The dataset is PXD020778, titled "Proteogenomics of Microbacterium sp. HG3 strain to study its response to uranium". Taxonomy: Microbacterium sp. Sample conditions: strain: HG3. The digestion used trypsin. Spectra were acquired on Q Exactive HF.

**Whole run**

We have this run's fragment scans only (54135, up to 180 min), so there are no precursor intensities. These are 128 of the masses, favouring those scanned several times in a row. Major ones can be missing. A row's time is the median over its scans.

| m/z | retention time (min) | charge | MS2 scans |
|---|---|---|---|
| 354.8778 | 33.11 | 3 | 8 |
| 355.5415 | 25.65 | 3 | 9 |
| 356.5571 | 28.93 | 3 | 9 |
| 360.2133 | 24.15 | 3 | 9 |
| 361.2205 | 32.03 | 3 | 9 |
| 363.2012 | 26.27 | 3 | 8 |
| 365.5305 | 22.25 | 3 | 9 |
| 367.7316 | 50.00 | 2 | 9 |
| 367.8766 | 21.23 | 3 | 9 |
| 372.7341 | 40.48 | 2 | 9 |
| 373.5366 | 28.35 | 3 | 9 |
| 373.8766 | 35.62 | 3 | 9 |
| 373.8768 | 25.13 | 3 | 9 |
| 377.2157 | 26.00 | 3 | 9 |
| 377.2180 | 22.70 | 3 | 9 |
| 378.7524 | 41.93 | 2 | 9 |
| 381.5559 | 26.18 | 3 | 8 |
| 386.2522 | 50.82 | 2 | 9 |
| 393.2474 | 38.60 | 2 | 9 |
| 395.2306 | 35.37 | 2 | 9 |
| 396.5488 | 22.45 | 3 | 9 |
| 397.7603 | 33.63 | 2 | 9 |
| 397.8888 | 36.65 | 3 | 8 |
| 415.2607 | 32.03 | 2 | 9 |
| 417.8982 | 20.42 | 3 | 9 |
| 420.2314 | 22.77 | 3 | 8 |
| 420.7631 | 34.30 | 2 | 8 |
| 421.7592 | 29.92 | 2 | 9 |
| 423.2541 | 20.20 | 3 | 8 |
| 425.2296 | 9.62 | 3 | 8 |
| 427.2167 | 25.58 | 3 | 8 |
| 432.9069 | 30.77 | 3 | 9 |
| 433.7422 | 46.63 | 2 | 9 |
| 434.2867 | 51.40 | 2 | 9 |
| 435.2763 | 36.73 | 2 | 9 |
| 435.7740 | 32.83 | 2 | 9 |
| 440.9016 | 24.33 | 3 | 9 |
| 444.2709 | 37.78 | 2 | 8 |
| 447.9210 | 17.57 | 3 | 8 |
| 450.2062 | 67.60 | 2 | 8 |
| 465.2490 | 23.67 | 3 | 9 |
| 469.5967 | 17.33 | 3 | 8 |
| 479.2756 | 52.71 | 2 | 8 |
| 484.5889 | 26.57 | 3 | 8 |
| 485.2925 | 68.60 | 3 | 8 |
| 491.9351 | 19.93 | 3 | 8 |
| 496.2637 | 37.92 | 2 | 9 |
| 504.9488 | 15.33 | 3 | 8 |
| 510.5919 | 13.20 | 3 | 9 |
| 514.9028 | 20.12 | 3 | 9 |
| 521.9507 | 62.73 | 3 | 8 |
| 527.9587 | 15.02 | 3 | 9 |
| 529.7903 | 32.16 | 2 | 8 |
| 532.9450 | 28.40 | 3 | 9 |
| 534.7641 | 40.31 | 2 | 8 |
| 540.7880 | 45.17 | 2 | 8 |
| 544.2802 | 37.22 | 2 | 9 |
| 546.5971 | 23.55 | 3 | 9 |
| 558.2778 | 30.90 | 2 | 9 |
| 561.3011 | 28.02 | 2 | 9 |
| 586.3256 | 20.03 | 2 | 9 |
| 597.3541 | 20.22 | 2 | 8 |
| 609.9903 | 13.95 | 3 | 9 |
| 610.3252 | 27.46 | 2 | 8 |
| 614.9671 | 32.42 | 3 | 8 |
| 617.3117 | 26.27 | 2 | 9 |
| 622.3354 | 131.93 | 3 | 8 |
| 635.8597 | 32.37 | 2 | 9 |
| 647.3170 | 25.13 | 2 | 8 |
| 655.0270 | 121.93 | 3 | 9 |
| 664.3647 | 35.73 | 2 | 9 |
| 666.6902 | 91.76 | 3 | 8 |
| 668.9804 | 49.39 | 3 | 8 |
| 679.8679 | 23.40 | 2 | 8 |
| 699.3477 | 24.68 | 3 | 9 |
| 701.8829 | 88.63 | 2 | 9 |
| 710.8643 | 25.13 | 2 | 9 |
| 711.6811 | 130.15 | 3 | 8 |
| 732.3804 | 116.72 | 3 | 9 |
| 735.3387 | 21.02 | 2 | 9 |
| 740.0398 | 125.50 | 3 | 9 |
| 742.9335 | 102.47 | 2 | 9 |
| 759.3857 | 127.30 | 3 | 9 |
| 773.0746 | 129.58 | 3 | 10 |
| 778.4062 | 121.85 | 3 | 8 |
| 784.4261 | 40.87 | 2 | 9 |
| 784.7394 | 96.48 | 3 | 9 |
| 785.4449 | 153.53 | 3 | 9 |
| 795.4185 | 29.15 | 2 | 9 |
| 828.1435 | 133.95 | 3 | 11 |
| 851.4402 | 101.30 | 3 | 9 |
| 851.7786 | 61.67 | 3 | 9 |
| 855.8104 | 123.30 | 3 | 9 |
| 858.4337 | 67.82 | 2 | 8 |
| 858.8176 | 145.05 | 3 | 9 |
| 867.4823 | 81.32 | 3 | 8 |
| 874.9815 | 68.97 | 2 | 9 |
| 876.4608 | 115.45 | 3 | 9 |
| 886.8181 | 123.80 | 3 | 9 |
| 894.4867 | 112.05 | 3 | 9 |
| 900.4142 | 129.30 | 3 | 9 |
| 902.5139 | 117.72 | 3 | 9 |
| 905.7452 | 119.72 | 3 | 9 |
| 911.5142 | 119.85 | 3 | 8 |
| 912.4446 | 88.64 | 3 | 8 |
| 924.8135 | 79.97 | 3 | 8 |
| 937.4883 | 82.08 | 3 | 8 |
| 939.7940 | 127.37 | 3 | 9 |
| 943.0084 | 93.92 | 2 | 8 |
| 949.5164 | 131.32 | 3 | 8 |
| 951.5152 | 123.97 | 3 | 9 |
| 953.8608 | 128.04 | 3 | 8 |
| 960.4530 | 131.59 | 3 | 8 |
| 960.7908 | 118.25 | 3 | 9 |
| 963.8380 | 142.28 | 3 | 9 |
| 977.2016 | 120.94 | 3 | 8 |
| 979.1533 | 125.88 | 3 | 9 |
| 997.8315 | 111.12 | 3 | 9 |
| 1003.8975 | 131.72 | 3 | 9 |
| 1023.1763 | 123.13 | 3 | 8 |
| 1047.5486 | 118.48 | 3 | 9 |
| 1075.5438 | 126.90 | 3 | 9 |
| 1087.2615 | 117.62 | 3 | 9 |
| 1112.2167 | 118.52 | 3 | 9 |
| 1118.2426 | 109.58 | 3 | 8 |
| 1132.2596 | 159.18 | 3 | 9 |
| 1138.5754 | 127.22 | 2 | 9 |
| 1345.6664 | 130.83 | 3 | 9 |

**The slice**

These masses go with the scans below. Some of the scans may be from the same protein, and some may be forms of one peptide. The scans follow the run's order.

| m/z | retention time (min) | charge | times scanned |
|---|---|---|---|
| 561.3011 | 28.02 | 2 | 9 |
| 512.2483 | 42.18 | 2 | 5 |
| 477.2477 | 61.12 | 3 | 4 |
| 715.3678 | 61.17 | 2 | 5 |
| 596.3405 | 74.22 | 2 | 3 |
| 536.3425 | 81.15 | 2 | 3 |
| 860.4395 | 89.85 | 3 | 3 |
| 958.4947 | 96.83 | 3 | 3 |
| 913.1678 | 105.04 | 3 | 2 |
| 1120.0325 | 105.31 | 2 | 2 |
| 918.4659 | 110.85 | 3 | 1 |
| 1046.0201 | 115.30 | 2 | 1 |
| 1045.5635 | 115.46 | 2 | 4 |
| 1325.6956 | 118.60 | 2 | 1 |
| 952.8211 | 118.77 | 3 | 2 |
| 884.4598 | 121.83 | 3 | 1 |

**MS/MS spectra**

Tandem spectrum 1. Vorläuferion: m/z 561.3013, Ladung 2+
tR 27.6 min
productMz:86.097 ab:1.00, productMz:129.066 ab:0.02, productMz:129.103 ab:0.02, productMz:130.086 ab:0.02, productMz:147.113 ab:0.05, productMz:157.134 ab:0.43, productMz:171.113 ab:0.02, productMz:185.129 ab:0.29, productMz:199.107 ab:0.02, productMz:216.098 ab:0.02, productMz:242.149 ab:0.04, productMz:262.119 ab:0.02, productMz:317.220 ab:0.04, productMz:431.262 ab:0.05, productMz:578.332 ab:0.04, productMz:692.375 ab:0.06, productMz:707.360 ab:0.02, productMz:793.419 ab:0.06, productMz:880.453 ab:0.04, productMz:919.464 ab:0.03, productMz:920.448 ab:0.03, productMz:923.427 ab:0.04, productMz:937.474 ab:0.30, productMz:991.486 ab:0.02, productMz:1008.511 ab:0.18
Peptide candidates: {"IAGSTNFNGIK": "secure, 99%"}
Source protein: Flagellin (F6W70_14100, A0AAD3X1E7, Microbacterium maritypicum)
Peak annotations: 86.10 (imm L/I), 129.07 (internal AG), 129.10 (y1-H2O+), 130.09 (y1-NH3+), 147.11 (y1+), 157.13 (a2+), 171.11 (internal GI), 185.13 (b2+), 216.10 (internal TN), 242.15 (b3+), 262.12 (internal NF), 317.22 (y3+), 431.26 (y4+), 578.33 (y5+), 692.38 (y6+), 793.42 (y7+), 880.45 (y8+), 919.46 (y9-H2O+), 920.45 (y9-NH3+), 937.47 (y9+), 991.49 (y10-NH3+), 1008.51 (y10+)

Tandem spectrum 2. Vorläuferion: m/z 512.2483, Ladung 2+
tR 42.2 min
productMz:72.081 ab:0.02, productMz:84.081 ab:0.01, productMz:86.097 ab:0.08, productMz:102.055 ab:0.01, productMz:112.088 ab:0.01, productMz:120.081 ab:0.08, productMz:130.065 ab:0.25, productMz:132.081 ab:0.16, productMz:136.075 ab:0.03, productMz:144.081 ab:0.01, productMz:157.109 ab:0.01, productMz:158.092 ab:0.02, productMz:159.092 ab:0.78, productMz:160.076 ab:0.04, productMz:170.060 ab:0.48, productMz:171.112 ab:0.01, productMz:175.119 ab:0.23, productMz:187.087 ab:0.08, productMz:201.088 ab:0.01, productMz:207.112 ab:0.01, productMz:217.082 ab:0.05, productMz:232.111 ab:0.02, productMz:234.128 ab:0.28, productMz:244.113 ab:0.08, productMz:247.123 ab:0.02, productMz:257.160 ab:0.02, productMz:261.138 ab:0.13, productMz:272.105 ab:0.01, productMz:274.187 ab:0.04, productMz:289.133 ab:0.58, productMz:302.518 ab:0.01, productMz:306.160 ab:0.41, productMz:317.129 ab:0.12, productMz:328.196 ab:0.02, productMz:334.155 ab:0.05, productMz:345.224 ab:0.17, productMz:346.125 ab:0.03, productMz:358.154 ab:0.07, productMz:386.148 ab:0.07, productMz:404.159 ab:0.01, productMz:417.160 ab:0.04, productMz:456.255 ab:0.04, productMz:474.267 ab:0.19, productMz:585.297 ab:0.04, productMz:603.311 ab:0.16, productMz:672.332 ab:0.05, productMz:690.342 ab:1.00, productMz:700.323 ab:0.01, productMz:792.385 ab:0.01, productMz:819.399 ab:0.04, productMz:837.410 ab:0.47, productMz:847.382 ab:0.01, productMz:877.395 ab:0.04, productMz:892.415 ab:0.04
Peptide candidates: {"WFSEEAVR": "secure, 99%"}
Source protein: NAD-dependent succinate-semialdehyde dehydrogenase (NMQ05_14295, A0ACD4B3R4, Microbacterium maritypicum)
Peak annotations: 72.08 (imm V), 102.06 (imm E), 112.09 (imm R-NH3), 120.08 (imm F), 157.11 (y1-H2O+), 158.09 (y1-NH3+), 159.09 (imm W), 171.11 (internal AV), 175.12 (y1+), 201.09 (internal EA), 217.08 (internal SE), 257.16 (y2-NH3+), 274.19 (y2+), 306.16 (a2+), 328.20 (y3-NH3+), 334.16 (b2+), 345.22 (y3+), 346.13 (internal SEE), 417.16 (internal SEEA), 456.26 (y4-H2O+), 474.27 (y4+), 585.30 (y5-H2O+), 603.31 (y5+), 672.33 (y6-H2O+), 690.34 (y6+), 819.40 (y7-H2O+), 837.41 (y7+)

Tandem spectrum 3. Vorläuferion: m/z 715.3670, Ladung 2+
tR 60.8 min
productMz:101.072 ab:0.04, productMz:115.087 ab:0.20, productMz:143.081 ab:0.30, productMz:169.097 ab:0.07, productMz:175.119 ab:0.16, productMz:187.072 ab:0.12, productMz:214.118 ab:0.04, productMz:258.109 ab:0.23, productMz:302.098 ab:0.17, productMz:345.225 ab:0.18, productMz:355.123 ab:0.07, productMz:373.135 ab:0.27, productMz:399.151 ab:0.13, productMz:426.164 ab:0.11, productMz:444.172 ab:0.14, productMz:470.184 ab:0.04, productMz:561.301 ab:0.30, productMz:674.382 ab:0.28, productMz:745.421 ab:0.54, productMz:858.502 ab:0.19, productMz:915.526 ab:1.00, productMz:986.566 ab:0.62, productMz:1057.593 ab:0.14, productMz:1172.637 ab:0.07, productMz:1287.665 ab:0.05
Peptide candidates: {"AADDAAGLAISEGLR": "secure, 99%"}
Source protein: Flagellin (F6W70_14100, A0AAD3X1E7, Microbacterium maritypicum)
Peak annotations: 115.09 (a2+), 143.08 (b2+), 175.12 (y1+), 187.07 (internal AD), 258.11 (b3+), 302.10 (internal ADD), 345.23 (y3+), 355.12 (b4-H2O+), 373.14 (b4+), 426.16 (b5-H2O+), 444.17 (b5+), 561.30 (y5+), 674.38 (y6+), 745.42 (y7+), 858.50 (y8+), 915.53 (y9+), 986.57 (y10+), 1057.59 (y11+), 1172.64 (y12+), 1287.67 (y13+)

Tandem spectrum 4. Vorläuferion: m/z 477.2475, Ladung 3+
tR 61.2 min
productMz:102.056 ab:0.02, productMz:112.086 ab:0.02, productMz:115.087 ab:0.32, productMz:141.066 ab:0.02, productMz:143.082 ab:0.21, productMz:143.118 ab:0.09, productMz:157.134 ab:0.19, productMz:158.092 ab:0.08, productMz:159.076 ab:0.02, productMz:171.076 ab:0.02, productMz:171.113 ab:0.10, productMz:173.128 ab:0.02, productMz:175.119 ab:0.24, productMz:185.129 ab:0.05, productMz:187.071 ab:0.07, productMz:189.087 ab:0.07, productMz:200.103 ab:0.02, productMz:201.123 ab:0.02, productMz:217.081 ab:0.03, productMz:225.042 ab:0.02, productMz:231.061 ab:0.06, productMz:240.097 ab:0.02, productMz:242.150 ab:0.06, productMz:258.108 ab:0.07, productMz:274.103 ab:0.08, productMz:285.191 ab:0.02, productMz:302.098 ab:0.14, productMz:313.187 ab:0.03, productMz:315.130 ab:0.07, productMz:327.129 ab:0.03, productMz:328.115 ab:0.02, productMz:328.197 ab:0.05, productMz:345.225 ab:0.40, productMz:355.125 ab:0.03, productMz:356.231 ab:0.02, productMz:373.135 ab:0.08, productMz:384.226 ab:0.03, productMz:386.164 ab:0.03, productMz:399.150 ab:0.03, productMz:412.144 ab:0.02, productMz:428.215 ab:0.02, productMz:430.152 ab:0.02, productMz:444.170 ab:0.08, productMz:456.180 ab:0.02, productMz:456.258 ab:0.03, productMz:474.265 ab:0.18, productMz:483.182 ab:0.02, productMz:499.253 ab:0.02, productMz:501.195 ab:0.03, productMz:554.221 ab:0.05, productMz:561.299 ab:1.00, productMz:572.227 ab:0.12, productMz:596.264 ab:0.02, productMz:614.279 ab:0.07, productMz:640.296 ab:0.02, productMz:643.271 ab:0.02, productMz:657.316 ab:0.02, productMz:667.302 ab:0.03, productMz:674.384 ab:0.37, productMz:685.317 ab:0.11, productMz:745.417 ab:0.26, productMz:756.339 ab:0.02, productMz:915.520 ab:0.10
Same neutral mass as scan 3, at another charge and at about the same time. The peaks in common include that scan's b4+, b5+, y1+, y3+, y5+, y6+, y7+ and y9+.
Peptide candidates: {"AADDAAGLAISEGLR": "secure, 99%"}
Source protein: Flagellin (F6W70_14100, A0AAD3X1E7, Microbacterium maritypicum)
Peak annotations: 102.06 (imm E), 112.09 (imm R-NH3), 115.09 (a2+), 143.08 (b2+), 143.12 (internal GL-CO), 157.13 (internal LA-CO), 158.09 (y1-NH3+), 159.08 (internal AD-CO), 171.11 (internal GL), 173.13 (internal IS-CO), 175.12 (y1+), 185.13 (internal LA), 187.07 (internal AD), 189.09 (internal SE-CO), 200.10 (internal AAG), 201.12 (internal IS), 217.08 (internal SE), 231.06 (internal DD), 240.10 (b3-H2O+), 242.15 (internal AGL), 258.11 (b3+), 274.10 (internal SEG), 302.10 (internal ADD), 313.19 (internal AAGL), 315.13 (internal DAAG), 328.20 (y3-NH3+), 345.23 (y3+), 355.13 (b4-H2O+), 373.14 (b4+), 444.17 (b5+), 456.26 (y4-H2O+), 474.27 (y4+), 554.22 (b7-H2O+), 561.30 (y5+), 572.23 (b7+), 657.32 (a8+), 667.30 (b8-H2O+), 674.38 (y6+), 685.32 (b8+), 745.42 (y7+), 756.34 (b9+), 915.52 (y9+)

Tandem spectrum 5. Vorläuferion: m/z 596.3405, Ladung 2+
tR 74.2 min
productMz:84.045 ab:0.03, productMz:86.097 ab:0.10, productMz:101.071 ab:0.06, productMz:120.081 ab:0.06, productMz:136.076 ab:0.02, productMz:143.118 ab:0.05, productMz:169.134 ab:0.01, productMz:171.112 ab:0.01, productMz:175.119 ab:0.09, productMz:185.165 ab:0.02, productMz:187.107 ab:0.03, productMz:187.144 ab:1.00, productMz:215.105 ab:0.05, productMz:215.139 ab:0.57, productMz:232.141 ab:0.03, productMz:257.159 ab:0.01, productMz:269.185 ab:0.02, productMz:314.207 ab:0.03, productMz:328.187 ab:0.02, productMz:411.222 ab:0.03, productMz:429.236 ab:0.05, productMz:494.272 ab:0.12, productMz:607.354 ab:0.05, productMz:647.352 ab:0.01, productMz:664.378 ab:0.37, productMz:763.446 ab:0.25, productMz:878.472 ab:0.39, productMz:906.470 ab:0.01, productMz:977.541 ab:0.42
Peptide candidates: {"TLVDVGLGYVR": "secure, 99%"}
Source protein: UvrABC system protein A (uvrA, A0AAJ5VDV8, Microbacterium maritypicum)
Peak annotations: 86.10 (imm L/I), 136.08 (imm Y), 143.12 (internal GL-CO), 171.11 (internal GL), 175.12 (y1+), 187.14 (a2+), 215.14 (b2+), 257.16 (y2-NH3+), 314.21 (b3+), 328.19 (internal LVD), 411.22 (b4-H2O+), 429.24 (b4+), 494.27 (y4+), 607.35 (y5+), 647.35 (y6-NH3+), 664.38 (y6+), 763.45 (y7+), 878.47 (y8+), 977.54 (y9+)

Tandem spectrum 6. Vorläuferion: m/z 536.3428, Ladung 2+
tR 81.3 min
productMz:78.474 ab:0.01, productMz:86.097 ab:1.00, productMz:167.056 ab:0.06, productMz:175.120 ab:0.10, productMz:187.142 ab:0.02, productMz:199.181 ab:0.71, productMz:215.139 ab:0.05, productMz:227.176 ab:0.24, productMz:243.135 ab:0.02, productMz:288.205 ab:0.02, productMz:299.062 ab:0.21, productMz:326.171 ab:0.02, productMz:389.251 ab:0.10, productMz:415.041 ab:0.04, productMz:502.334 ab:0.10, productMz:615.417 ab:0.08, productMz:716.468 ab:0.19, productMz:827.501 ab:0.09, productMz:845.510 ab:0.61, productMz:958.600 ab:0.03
Peptide candidates: {"LIETLLTLR": "secure, 99%"}
Source protein: UvrABC system protein A (uvrA, A0AAJ5VDV8, Microbacterium maritypicum)
Peak annotations: 86.10 (imm L/I), 175.12 (y1+), 199.18 (a2+), 215.14 (internal TL), 227.18 (b2+), 243.14 (internal IE), 288.21 (y2+), 389.25 (y3+), 502.33 (y4+), 615.42 (y5+), 716.47 (y6+), 827.50 (y7-H2O+), 845.51 (y7+), 958.60 (y8+)

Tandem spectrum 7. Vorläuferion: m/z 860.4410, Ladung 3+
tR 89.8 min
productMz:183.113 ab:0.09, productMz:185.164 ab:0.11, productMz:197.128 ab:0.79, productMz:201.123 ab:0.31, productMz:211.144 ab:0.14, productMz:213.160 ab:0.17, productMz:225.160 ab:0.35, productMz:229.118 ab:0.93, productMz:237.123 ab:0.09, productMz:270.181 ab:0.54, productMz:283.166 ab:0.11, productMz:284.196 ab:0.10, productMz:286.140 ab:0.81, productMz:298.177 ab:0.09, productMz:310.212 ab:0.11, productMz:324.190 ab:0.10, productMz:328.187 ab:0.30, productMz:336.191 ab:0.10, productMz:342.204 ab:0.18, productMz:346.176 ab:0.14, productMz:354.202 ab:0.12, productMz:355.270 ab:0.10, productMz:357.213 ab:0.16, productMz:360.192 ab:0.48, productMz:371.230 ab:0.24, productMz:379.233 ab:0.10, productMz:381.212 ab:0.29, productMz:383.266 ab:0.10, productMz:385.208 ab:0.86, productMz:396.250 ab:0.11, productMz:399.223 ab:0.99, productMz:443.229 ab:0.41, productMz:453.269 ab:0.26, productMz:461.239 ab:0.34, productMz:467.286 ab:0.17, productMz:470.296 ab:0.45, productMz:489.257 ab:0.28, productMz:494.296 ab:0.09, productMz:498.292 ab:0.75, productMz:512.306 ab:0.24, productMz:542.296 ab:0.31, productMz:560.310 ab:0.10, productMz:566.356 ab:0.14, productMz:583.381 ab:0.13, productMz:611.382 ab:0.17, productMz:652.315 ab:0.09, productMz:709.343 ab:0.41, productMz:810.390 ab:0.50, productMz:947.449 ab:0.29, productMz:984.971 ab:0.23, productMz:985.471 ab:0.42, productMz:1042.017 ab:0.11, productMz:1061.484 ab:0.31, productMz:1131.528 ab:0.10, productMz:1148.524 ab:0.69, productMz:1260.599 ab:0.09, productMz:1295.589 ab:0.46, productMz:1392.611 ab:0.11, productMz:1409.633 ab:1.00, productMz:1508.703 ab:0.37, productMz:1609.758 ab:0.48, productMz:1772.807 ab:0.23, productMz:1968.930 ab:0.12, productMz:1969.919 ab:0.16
Peptide candidates: {"IGVEVLPVYTVNFSNHTGYGAWR": "secure, 99%"}
Source protein: pyridoxal kinase (RSA3_12195, A0A147F5P6, Microbacterium testaceum)
Peak annotations: 183.11 (internal TV-H2O), 185.16 (internal VL-CO), 197.13 (internal PV), 201.12 (internal TV), 211.14 (internal LP), 213.16 (internal VL), 229.12 (internal VE), 270.18 (b3+), 286.14 (internal GVE), 310.21 (internal VLP), 324.19 (internal EVL-H2O), 328.19 (internal VEV), 342.20 (internal EVL), 360.19 (internal PVY), 371.23 (a4+), 381.21 (b4-H2O+), 385.21 (internal GVEV), 399.22 (b4+), 461.24 (internal PVYT), 470.30 (a5+), 489.26 (y4+), 498.29 (b5+), 560.31 (internal PVYTV), 583.38 (a6+), 611.38 (b6+), 652.32 (y5+), 709.34 (y6+), 810.39 (y7+), 947.45 (y8+), 984.97 (y17++), 985.47 (y17++ isotope), 1061.48 (y9+), 1148.52 (y10+), 1295.59 (y11+), 1392.61 (y12-NH3+), 1409.63 (y12+), 1508.70 (y13+), 1609.76 (y14+), 1772.81 (y15+), 1968.93 (y17+), 1969.92 (y17+ isotope)

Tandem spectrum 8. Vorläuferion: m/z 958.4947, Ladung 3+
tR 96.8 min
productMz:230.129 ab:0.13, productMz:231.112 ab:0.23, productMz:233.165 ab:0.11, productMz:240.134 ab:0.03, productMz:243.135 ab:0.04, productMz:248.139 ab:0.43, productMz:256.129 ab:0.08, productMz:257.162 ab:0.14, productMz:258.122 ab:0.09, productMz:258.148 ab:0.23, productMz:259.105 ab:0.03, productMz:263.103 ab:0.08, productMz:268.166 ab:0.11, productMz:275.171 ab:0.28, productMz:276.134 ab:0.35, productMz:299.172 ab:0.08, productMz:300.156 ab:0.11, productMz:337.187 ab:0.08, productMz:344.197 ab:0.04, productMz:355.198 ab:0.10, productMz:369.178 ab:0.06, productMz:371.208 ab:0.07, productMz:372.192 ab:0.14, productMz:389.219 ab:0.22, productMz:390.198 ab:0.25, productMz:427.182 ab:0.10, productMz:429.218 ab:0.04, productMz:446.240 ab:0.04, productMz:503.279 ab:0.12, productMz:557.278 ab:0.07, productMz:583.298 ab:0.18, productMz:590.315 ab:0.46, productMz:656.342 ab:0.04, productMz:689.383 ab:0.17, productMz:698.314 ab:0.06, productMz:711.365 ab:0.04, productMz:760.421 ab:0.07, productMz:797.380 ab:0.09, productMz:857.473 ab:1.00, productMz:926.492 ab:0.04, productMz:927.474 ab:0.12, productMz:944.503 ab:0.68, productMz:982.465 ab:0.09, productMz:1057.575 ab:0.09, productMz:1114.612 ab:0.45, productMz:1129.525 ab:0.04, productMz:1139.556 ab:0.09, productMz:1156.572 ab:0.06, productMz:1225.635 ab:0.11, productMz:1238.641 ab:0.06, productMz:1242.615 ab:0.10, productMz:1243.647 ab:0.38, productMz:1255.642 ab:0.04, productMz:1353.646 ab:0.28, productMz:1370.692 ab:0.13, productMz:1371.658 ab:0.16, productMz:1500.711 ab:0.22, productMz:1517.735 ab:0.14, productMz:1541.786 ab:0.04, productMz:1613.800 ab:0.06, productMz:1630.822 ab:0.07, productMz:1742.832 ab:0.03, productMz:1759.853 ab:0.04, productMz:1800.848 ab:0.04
Peptide candidates: {"QFLGQVDRPDVDFIEGLSPAVSIDQK": "secure, 99%"}
Source protein: UvrABC system protein A (uvrA, A0AAJ5VDV8, Microbacterium maritypicum)
Peak annotations: 243.14 (internal IE), 248.14 (a2+), 256.13 (internal SPA), 257.16 (y2-H2O+), 258.12 (b2-H2O+), 258.15 (y2-NH3+), 259.11 (b2-NH3+), 263.10 (internal DF), 268.17 (internal PAV), 275.17 (y2+), 276.13 (b2+), 299.17 (internal LGQ), 300.16 (internal IEG), 355.20 (internal GLSP), 371.21 (b3-H2O+), 372.19 (b3-NH3+), 389.22 (b3+), 390.20 (y3+), 427.18 (internal PDVD), 429.22 (b4-NH3+), 446.24 (b4+), 503.28 (y4+), 557.28 (b5-NH3+), 590.32 (y5+), 656.34 (b6-NH3+), 689.38 (y6+), 760.42 (y7+), 857.47 (y8+), 926.49 (b8-H2O+), 927.47 (b8-NH3+), 944.50 (b8+), 1114.61 (y11+), 1139.56 (b10-NH3+), 1156.57 (b10+), 1225.64 (y12-H2O+), 1243.65 (y12+), 1255.64 (b11+), 1353.65 (b12-NH3+), 1500.71 (b13-NH3+), 1517.74 (b13+), 1613.80 (b14-NH3+), 1630.82 (b14+), 1742.83 (b15-NH3+), 1759.85 (b15+)

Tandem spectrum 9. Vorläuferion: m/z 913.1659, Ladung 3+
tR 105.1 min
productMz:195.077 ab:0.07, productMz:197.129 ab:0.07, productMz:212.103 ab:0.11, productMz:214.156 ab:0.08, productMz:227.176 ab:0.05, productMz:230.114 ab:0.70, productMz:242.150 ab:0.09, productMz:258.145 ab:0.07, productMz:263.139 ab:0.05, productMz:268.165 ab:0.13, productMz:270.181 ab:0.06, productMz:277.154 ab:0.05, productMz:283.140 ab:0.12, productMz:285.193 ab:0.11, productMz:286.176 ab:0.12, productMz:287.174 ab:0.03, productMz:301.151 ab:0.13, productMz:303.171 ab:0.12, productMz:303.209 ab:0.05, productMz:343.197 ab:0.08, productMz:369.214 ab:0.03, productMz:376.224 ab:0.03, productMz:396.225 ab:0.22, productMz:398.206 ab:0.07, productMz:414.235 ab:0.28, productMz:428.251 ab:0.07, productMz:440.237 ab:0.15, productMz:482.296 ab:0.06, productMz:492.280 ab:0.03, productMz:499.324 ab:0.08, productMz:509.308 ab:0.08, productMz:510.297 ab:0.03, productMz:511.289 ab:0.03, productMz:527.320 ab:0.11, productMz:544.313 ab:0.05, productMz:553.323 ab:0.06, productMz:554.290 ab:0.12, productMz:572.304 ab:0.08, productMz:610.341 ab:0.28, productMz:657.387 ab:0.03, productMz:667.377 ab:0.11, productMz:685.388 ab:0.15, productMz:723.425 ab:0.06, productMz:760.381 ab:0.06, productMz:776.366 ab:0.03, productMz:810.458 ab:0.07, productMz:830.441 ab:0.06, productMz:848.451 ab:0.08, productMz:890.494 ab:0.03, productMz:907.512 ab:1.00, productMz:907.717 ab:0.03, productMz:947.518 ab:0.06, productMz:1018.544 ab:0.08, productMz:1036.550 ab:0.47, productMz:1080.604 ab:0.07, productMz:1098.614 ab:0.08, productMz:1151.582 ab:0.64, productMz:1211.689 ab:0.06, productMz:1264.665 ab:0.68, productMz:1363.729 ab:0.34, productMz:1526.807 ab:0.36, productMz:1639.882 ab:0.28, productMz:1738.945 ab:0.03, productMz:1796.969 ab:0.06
Peptide candidates: {"LATQIGSGLTGVLYVLDEPSIGLHQR": "secure, 99%"}
Source protein: UvrABC system protein A (uvrA, A0AAJ5VDV8, Microbacterium maritypicum)
Peak annotations: 212.10 (internal TQ-H2O), 214.16 (internal QI-CO), 230.11 (internal TQ), 242.15 (internal QI), 258.15 (internal IGS), 263.14 (internal YV), 268.17 (b3-H2O+), 270.18 (internal GVL), 277.15 (internal LY), 283.14 (internal ATQ-H2O), 286.18 (b3+), 301.15 (internal ATQ), 343.20 (internal TQI), 376.22 (internal VLY), 396.23 (b4-H2O+), 414.24 (b4+), 440.24 (y3+), 499.32 (a5+), 509.31 (b5-H2O+), 510.30 (b5-NH3+), 527.32 (b5+), 553.32 (y4+), 610.34 (y5+), 723.43 (y6+), 810.46 (y7+), 907.51 (y8+), 1018.54 (y9-H2O+), 1036.55 (y9+), 1080.60 (b12-H2O+), 1098.61 (b12+), 1151.58 (y10+), 1211.69 (b13+), 1264.67 (y11+), 1363.73 (y12+), 1526.81 (y13+), 1639.88 (y14+), 1738.95 (y15+)

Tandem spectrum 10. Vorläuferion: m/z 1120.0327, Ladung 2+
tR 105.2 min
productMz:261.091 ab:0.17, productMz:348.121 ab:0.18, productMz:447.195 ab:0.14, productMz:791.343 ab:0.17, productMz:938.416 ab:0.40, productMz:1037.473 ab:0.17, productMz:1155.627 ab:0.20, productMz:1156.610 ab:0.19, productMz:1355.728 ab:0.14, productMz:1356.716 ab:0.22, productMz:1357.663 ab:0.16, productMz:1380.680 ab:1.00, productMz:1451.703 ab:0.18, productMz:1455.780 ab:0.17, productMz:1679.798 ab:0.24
Peptide candidates: {"VSMELGGNAPFVVFDDADLDK": "probable, 90%"}
Source protein: NAD-dependent succinate-semialdehyde dehydrogenase (NMQ05_14295, A0ACD4B3R4, Microbacterium maritypicum)
Peak annotations: 261.09 (internal ME), 348.12 (internal SME), 447.20 (b4+), 791.34 (y7+), 938.42 (y8+), 1037.47 (y9+), 1380.68 (y12+), 1451.70 (y13+), 1679.80 (y16+)

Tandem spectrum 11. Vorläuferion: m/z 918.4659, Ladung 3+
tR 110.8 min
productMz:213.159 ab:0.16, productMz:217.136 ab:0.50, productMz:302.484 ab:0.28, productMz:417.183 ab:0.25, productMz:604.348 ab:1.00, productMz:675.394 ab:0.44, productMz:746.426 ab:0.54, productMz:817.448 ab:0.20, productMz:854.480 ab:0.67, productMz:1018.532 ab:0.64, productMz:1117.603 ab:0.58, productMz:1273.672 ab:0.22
Peptide candidates: {"MIDGLETGMM[+15.9949]GLNVGVVSNAAAPFGGVK as its M+2 isotope": "uncertain, 40%", "MIDGLETGM[+15.9949]MGLNVGVVSNAAAPFGGVK as its M+2 isotope": "uncertain, 40%", "M[+15.9949]IDGLETGMMGLNVGVVSNAAAPFGGVK as its M+2 isotope": "outside chance, 5%"}
The doubt is over which residue is modified.
Source protein: NAD-dependent succinate-semialdehyde dehydrogenase (NMQ05_14295, A0ACD4B3R4, Microbacterium maritypicum)
Peak annotations (first sequence): 217.14 (a2+), 417.18 (b4+), 604.35 (y6+), 675.39 (y7+), 746.43 (y8+), 817.45 (y9+), 1018.53 (y11+), 1117.60 (y12+), 1273.67 (y14+)

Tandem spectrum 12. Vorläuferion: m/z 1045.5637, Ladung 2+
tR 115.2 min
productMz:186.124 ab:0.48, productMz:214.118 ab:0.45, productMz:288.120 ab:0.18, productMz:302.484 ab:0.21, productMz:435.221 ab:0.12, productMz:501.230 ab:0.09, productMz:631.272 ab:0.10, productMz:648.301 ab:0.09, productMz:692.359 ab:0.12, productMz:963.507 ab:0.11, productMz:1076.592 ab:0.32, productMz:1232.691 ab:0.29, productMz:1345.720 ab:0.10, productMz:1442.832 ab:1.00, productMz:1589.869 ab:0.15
Peptide candidates: {"NVTADFPLGVLTAVTGVSGSGK": "probable, 90%"}
Source protein: UvrABC system protein A (uvrA, A0AAJ5VDV8, Microbacterium maritypicum)
Peak annotations: 186.12 (a2+), 214.12 (b2+), 288.12 (internal TAD), 435.22 (y5+), 501.23 (b5+), 631.27 (b6-NH3+), 648.30 (b6+), 692.36 (y8+), 963.51 (y11+), 1076.59 (y12+), 1232.69 (y14+), 1442.83 (y16+), 1589.87 (y17+)

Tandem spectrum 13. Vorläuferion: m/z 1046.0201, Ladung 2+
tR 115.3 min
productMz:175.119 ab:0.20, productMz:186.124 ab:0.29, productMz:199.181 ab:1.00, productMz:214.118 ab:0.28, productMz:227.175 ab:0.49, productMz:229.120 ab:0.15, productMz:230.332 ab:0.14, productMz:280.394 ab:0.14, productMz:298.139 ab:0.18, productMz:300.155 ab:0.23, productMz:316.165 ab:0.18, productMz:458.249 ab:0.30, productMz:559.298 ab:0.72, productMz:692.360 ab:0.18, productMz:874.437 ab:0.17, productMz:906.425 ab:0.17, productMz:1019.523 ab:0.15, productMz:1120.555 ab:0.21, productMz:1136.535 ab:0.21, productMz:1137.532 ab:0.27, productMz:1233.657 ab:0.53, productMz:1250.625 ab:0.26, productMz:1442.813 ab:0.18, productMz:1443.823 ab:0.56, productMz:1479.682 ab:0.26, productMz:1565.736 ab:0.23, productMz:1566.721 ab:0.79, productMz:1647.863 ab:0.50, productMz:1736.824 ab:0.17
Peptide candidates: {"LLEGLSNDLDFSLDTPWR": "probable, 90%"}
Source protein: UvrABC system protein A (uvrA, A0AAJ5VDV8, Microbacterium maritypicum)
Peak annotations: 175.12 (y1+), 199.18 (a2+), 227.18 (b2+), 300.16 (internal LEG), 458.25 (y3+), 559.30 (y4+), 874.44 (y7+), 1136.54 (y9+), 1137.53 (y9+ isotope)

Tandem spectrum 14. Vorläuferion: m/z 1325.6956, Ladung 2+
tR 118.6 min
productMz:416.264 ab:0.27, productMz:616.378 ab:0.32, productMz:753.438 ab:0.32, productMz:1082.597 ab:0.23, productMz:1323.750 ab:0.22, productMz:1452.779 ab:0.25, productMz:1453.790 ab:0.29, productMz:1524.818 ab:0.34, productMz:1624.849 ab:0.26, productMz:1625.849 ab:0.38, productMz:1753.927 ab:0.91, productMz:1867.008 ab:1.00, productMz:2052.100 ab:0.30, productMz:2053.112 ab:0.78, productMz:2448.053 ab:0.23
Peptide candidates: {"NAQDGISVIQTAEGALTEVHSILQR": "probable, 90%"}
Source protein: Flagellin (F6W70_14100, A0AAD3X1E7, Microbacterium maritypicum)
Peak annotations: 416.26 (y3+), 616.38 (y5+), 753.44 (y6+), 1082.60 (y9+), 1323.75 (y12+), 1452.78 (y13+), 1453.79 (y13+ isotope), 1624.85 (y15+), 1625.85 (y15+ isotope), 2052.10 (y19+)

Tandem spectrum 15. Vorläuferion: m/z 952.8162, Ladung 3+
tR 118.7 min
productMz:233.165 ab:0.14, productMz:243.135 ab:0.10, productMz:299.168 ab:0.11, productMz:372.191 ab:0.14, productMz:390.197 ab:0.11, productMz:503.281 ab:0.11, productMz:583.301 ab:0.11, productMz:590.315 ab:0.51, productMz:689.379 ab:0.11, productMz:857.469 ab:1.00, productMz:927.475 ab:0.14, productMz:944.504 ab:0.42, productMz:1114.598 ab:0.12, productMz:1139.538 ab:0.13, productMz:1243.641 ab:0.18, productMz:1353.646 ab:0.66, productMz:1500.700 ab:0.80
Against scan 8, the neutral mass is about 17.04 Da lighter. The peaks in common include scan 8's y3+, y4+, y5+, y6+, y8+, y11+ and y12+. Moved by the same mass: that scan's b3+ to 372.19, b8+ to 927.48, b10+ to 1139.54, b13+ to 1500.70.
Peptide candidates: {"[-17.0265]-QFLGQVDRPDVDFIEGLSPAVSIDQK": "secure, 99%"}
Source protein: UvrABC system protein A (uvrA, A0AAJ5VDV8, Microbacterium maritypicum)
Peak annotations: 243.14 (y4-H2O++), 299.17 (internal LGQ), 372.19 (b3+), 390.20 (y3+), 503.28 (y4+), 590.32 (y5+), 689.38 (y6+), 857.47 (y8+), 927.48 (b8+), 944.50 (y9+), 1114.60 (y11+), 1139.54 (b10+), 1243.64 (y12+), 1353.65 (b12+), 1500.70 (b13+)

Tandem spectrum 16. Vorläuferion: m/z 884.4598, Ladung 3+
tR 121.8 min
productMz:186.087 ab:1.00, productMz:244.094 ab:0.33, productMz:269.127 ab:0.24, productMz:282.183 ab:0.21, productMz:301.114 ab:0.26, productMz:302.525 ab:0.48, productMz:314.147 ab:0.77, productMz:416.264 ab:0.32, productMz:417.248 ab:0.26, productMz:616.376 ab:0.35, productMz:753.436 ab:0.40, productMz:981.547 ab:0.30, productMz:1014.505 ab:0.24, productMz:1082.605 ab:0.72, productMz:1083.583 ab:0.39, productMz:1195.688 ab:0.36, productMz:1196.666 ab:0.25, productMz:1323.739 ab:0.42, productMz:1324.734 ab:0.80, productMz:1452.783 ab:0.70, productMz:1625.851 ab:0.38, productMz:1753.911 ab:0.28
Peptide candidates: {"NAQDGISVIQ[+0.9840]TAEGALTEVHSILQR": "uncertain, 40%"}
Source protein: Flagellin (F6W70_14100, A0AAD3X1E7, Microbacterium maritypicum), if the peptide is right
Peak annotations: 186.09 (b2+), 244.09 (internal QD), 301.11 (internal QDG), 314.15 (b3+), 416.26 (y3+), 616.38 (y5+), 753.44 (y6+), 981.55 (y8+), 1082.61 (y9+), 1083.58 (y20++), 1195.69 (y10+), 1323.74 (y12+), 1452.78 (y13+), 1753.91 (y16+)

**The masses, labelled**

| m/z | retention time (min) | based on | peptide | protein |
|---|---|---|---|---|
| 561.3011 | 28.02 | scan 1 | IAGSTNFNGIK | Flagellin (A0AAD3X1E7) |
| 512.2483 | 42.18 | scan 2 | WFSEEAVR | NAD-dependent succinate-semialdehyde dehydrogenase (A0ACD4B3R4) |
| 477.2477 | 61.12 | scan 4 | AADDAAGLAISEGLR | Flagellin (A0AAD3X1E7) |
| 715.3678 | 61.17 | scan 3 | AADDAAGLAISEGLR | Flagellin (A0AAD3X1E7) |
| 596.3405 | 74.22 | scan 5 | TLVDVGLGYVR | uvrA |
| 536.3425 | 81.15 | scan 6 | LIETLLTLR | uvrA |
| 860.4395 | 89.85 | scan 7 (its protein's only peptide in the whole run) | IGVEVLPVYTVNFSNHTGYGAWR | pyridoxal kinase (A0A147F5P6) (rests on one peptide) |
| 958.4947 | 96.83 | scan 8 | QFLGQVDRPDVDFIEGLSPAVSIDQK | uvrA |
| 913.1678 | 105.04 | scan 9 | LATQIGSGLTGVLYVLDEPSIGLHQR | uvrA |
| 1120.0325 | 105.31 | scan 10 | VSMELGGNAPFVVFDDADLDK | NAD-dependent succinate-semialdehyde dehydrogenase (A0ACD4B3R4) |
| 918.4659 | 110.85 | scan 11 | MIDGLETGMM[+15.9949]GLNVGVVSNAAAPFGGVK as its M+2 isotope (site uncertain) | NAD-dependent succinate-semialdehyde dehydrogenase (A0ACD4B3R4) |
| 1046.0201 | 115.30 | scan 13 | LLEGLSNDLDFSLDTPWR | uvrA |
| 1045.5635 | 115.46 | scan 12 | NVTADFPLGVLTAVTGVSGSGK | uvrA |
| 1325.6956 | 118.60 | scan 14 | NAQDGISVIQTAEGALTEVHSILQR | Flagellin (A0AAD3X1E7) |
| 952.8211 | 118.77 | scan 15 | [-17.0265]-QFLGQVDRPDVDFIEGLSPAVSIDQK | uvrA |
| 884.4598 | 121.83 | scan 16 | NAQDGISVIQ[+0.9840]TAEGALTEVHSILQR (only a guess) | Flagellin (A0AAD3X1E7), if the peptide is right |

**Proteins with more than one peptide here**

- Scans 1, 3, 4 and 14: 3 peptides of Flagellin (F6W70_14100, A0AAD3X1E7, Microbacterium maritypicum). These scans cover residues 41-55, 67-91 and 126-136 of its 276 residues. Scan 16 may belong here too.
- Scans 2, 10 and 11: 3 peptides of NAD-dependent succinate-semialdehyde dehydrogenase (NMQ05_14295, A0ACD4B3R4, Microbacterium maritypicum). These scans cover residues 122-129, 257-277 and 434-461 of its 488 residues.
- Scans 5, 6, 8, 9, 12, 13 and 15: 6 peptides of UvrABC system protein A (uvrA, A0AAJ5VDV8, Microbacterium maritypicum). These scans cover residues 71-96, 334-351, 510-535, 540-548, 638-659 and 824-834 of its 962 residues.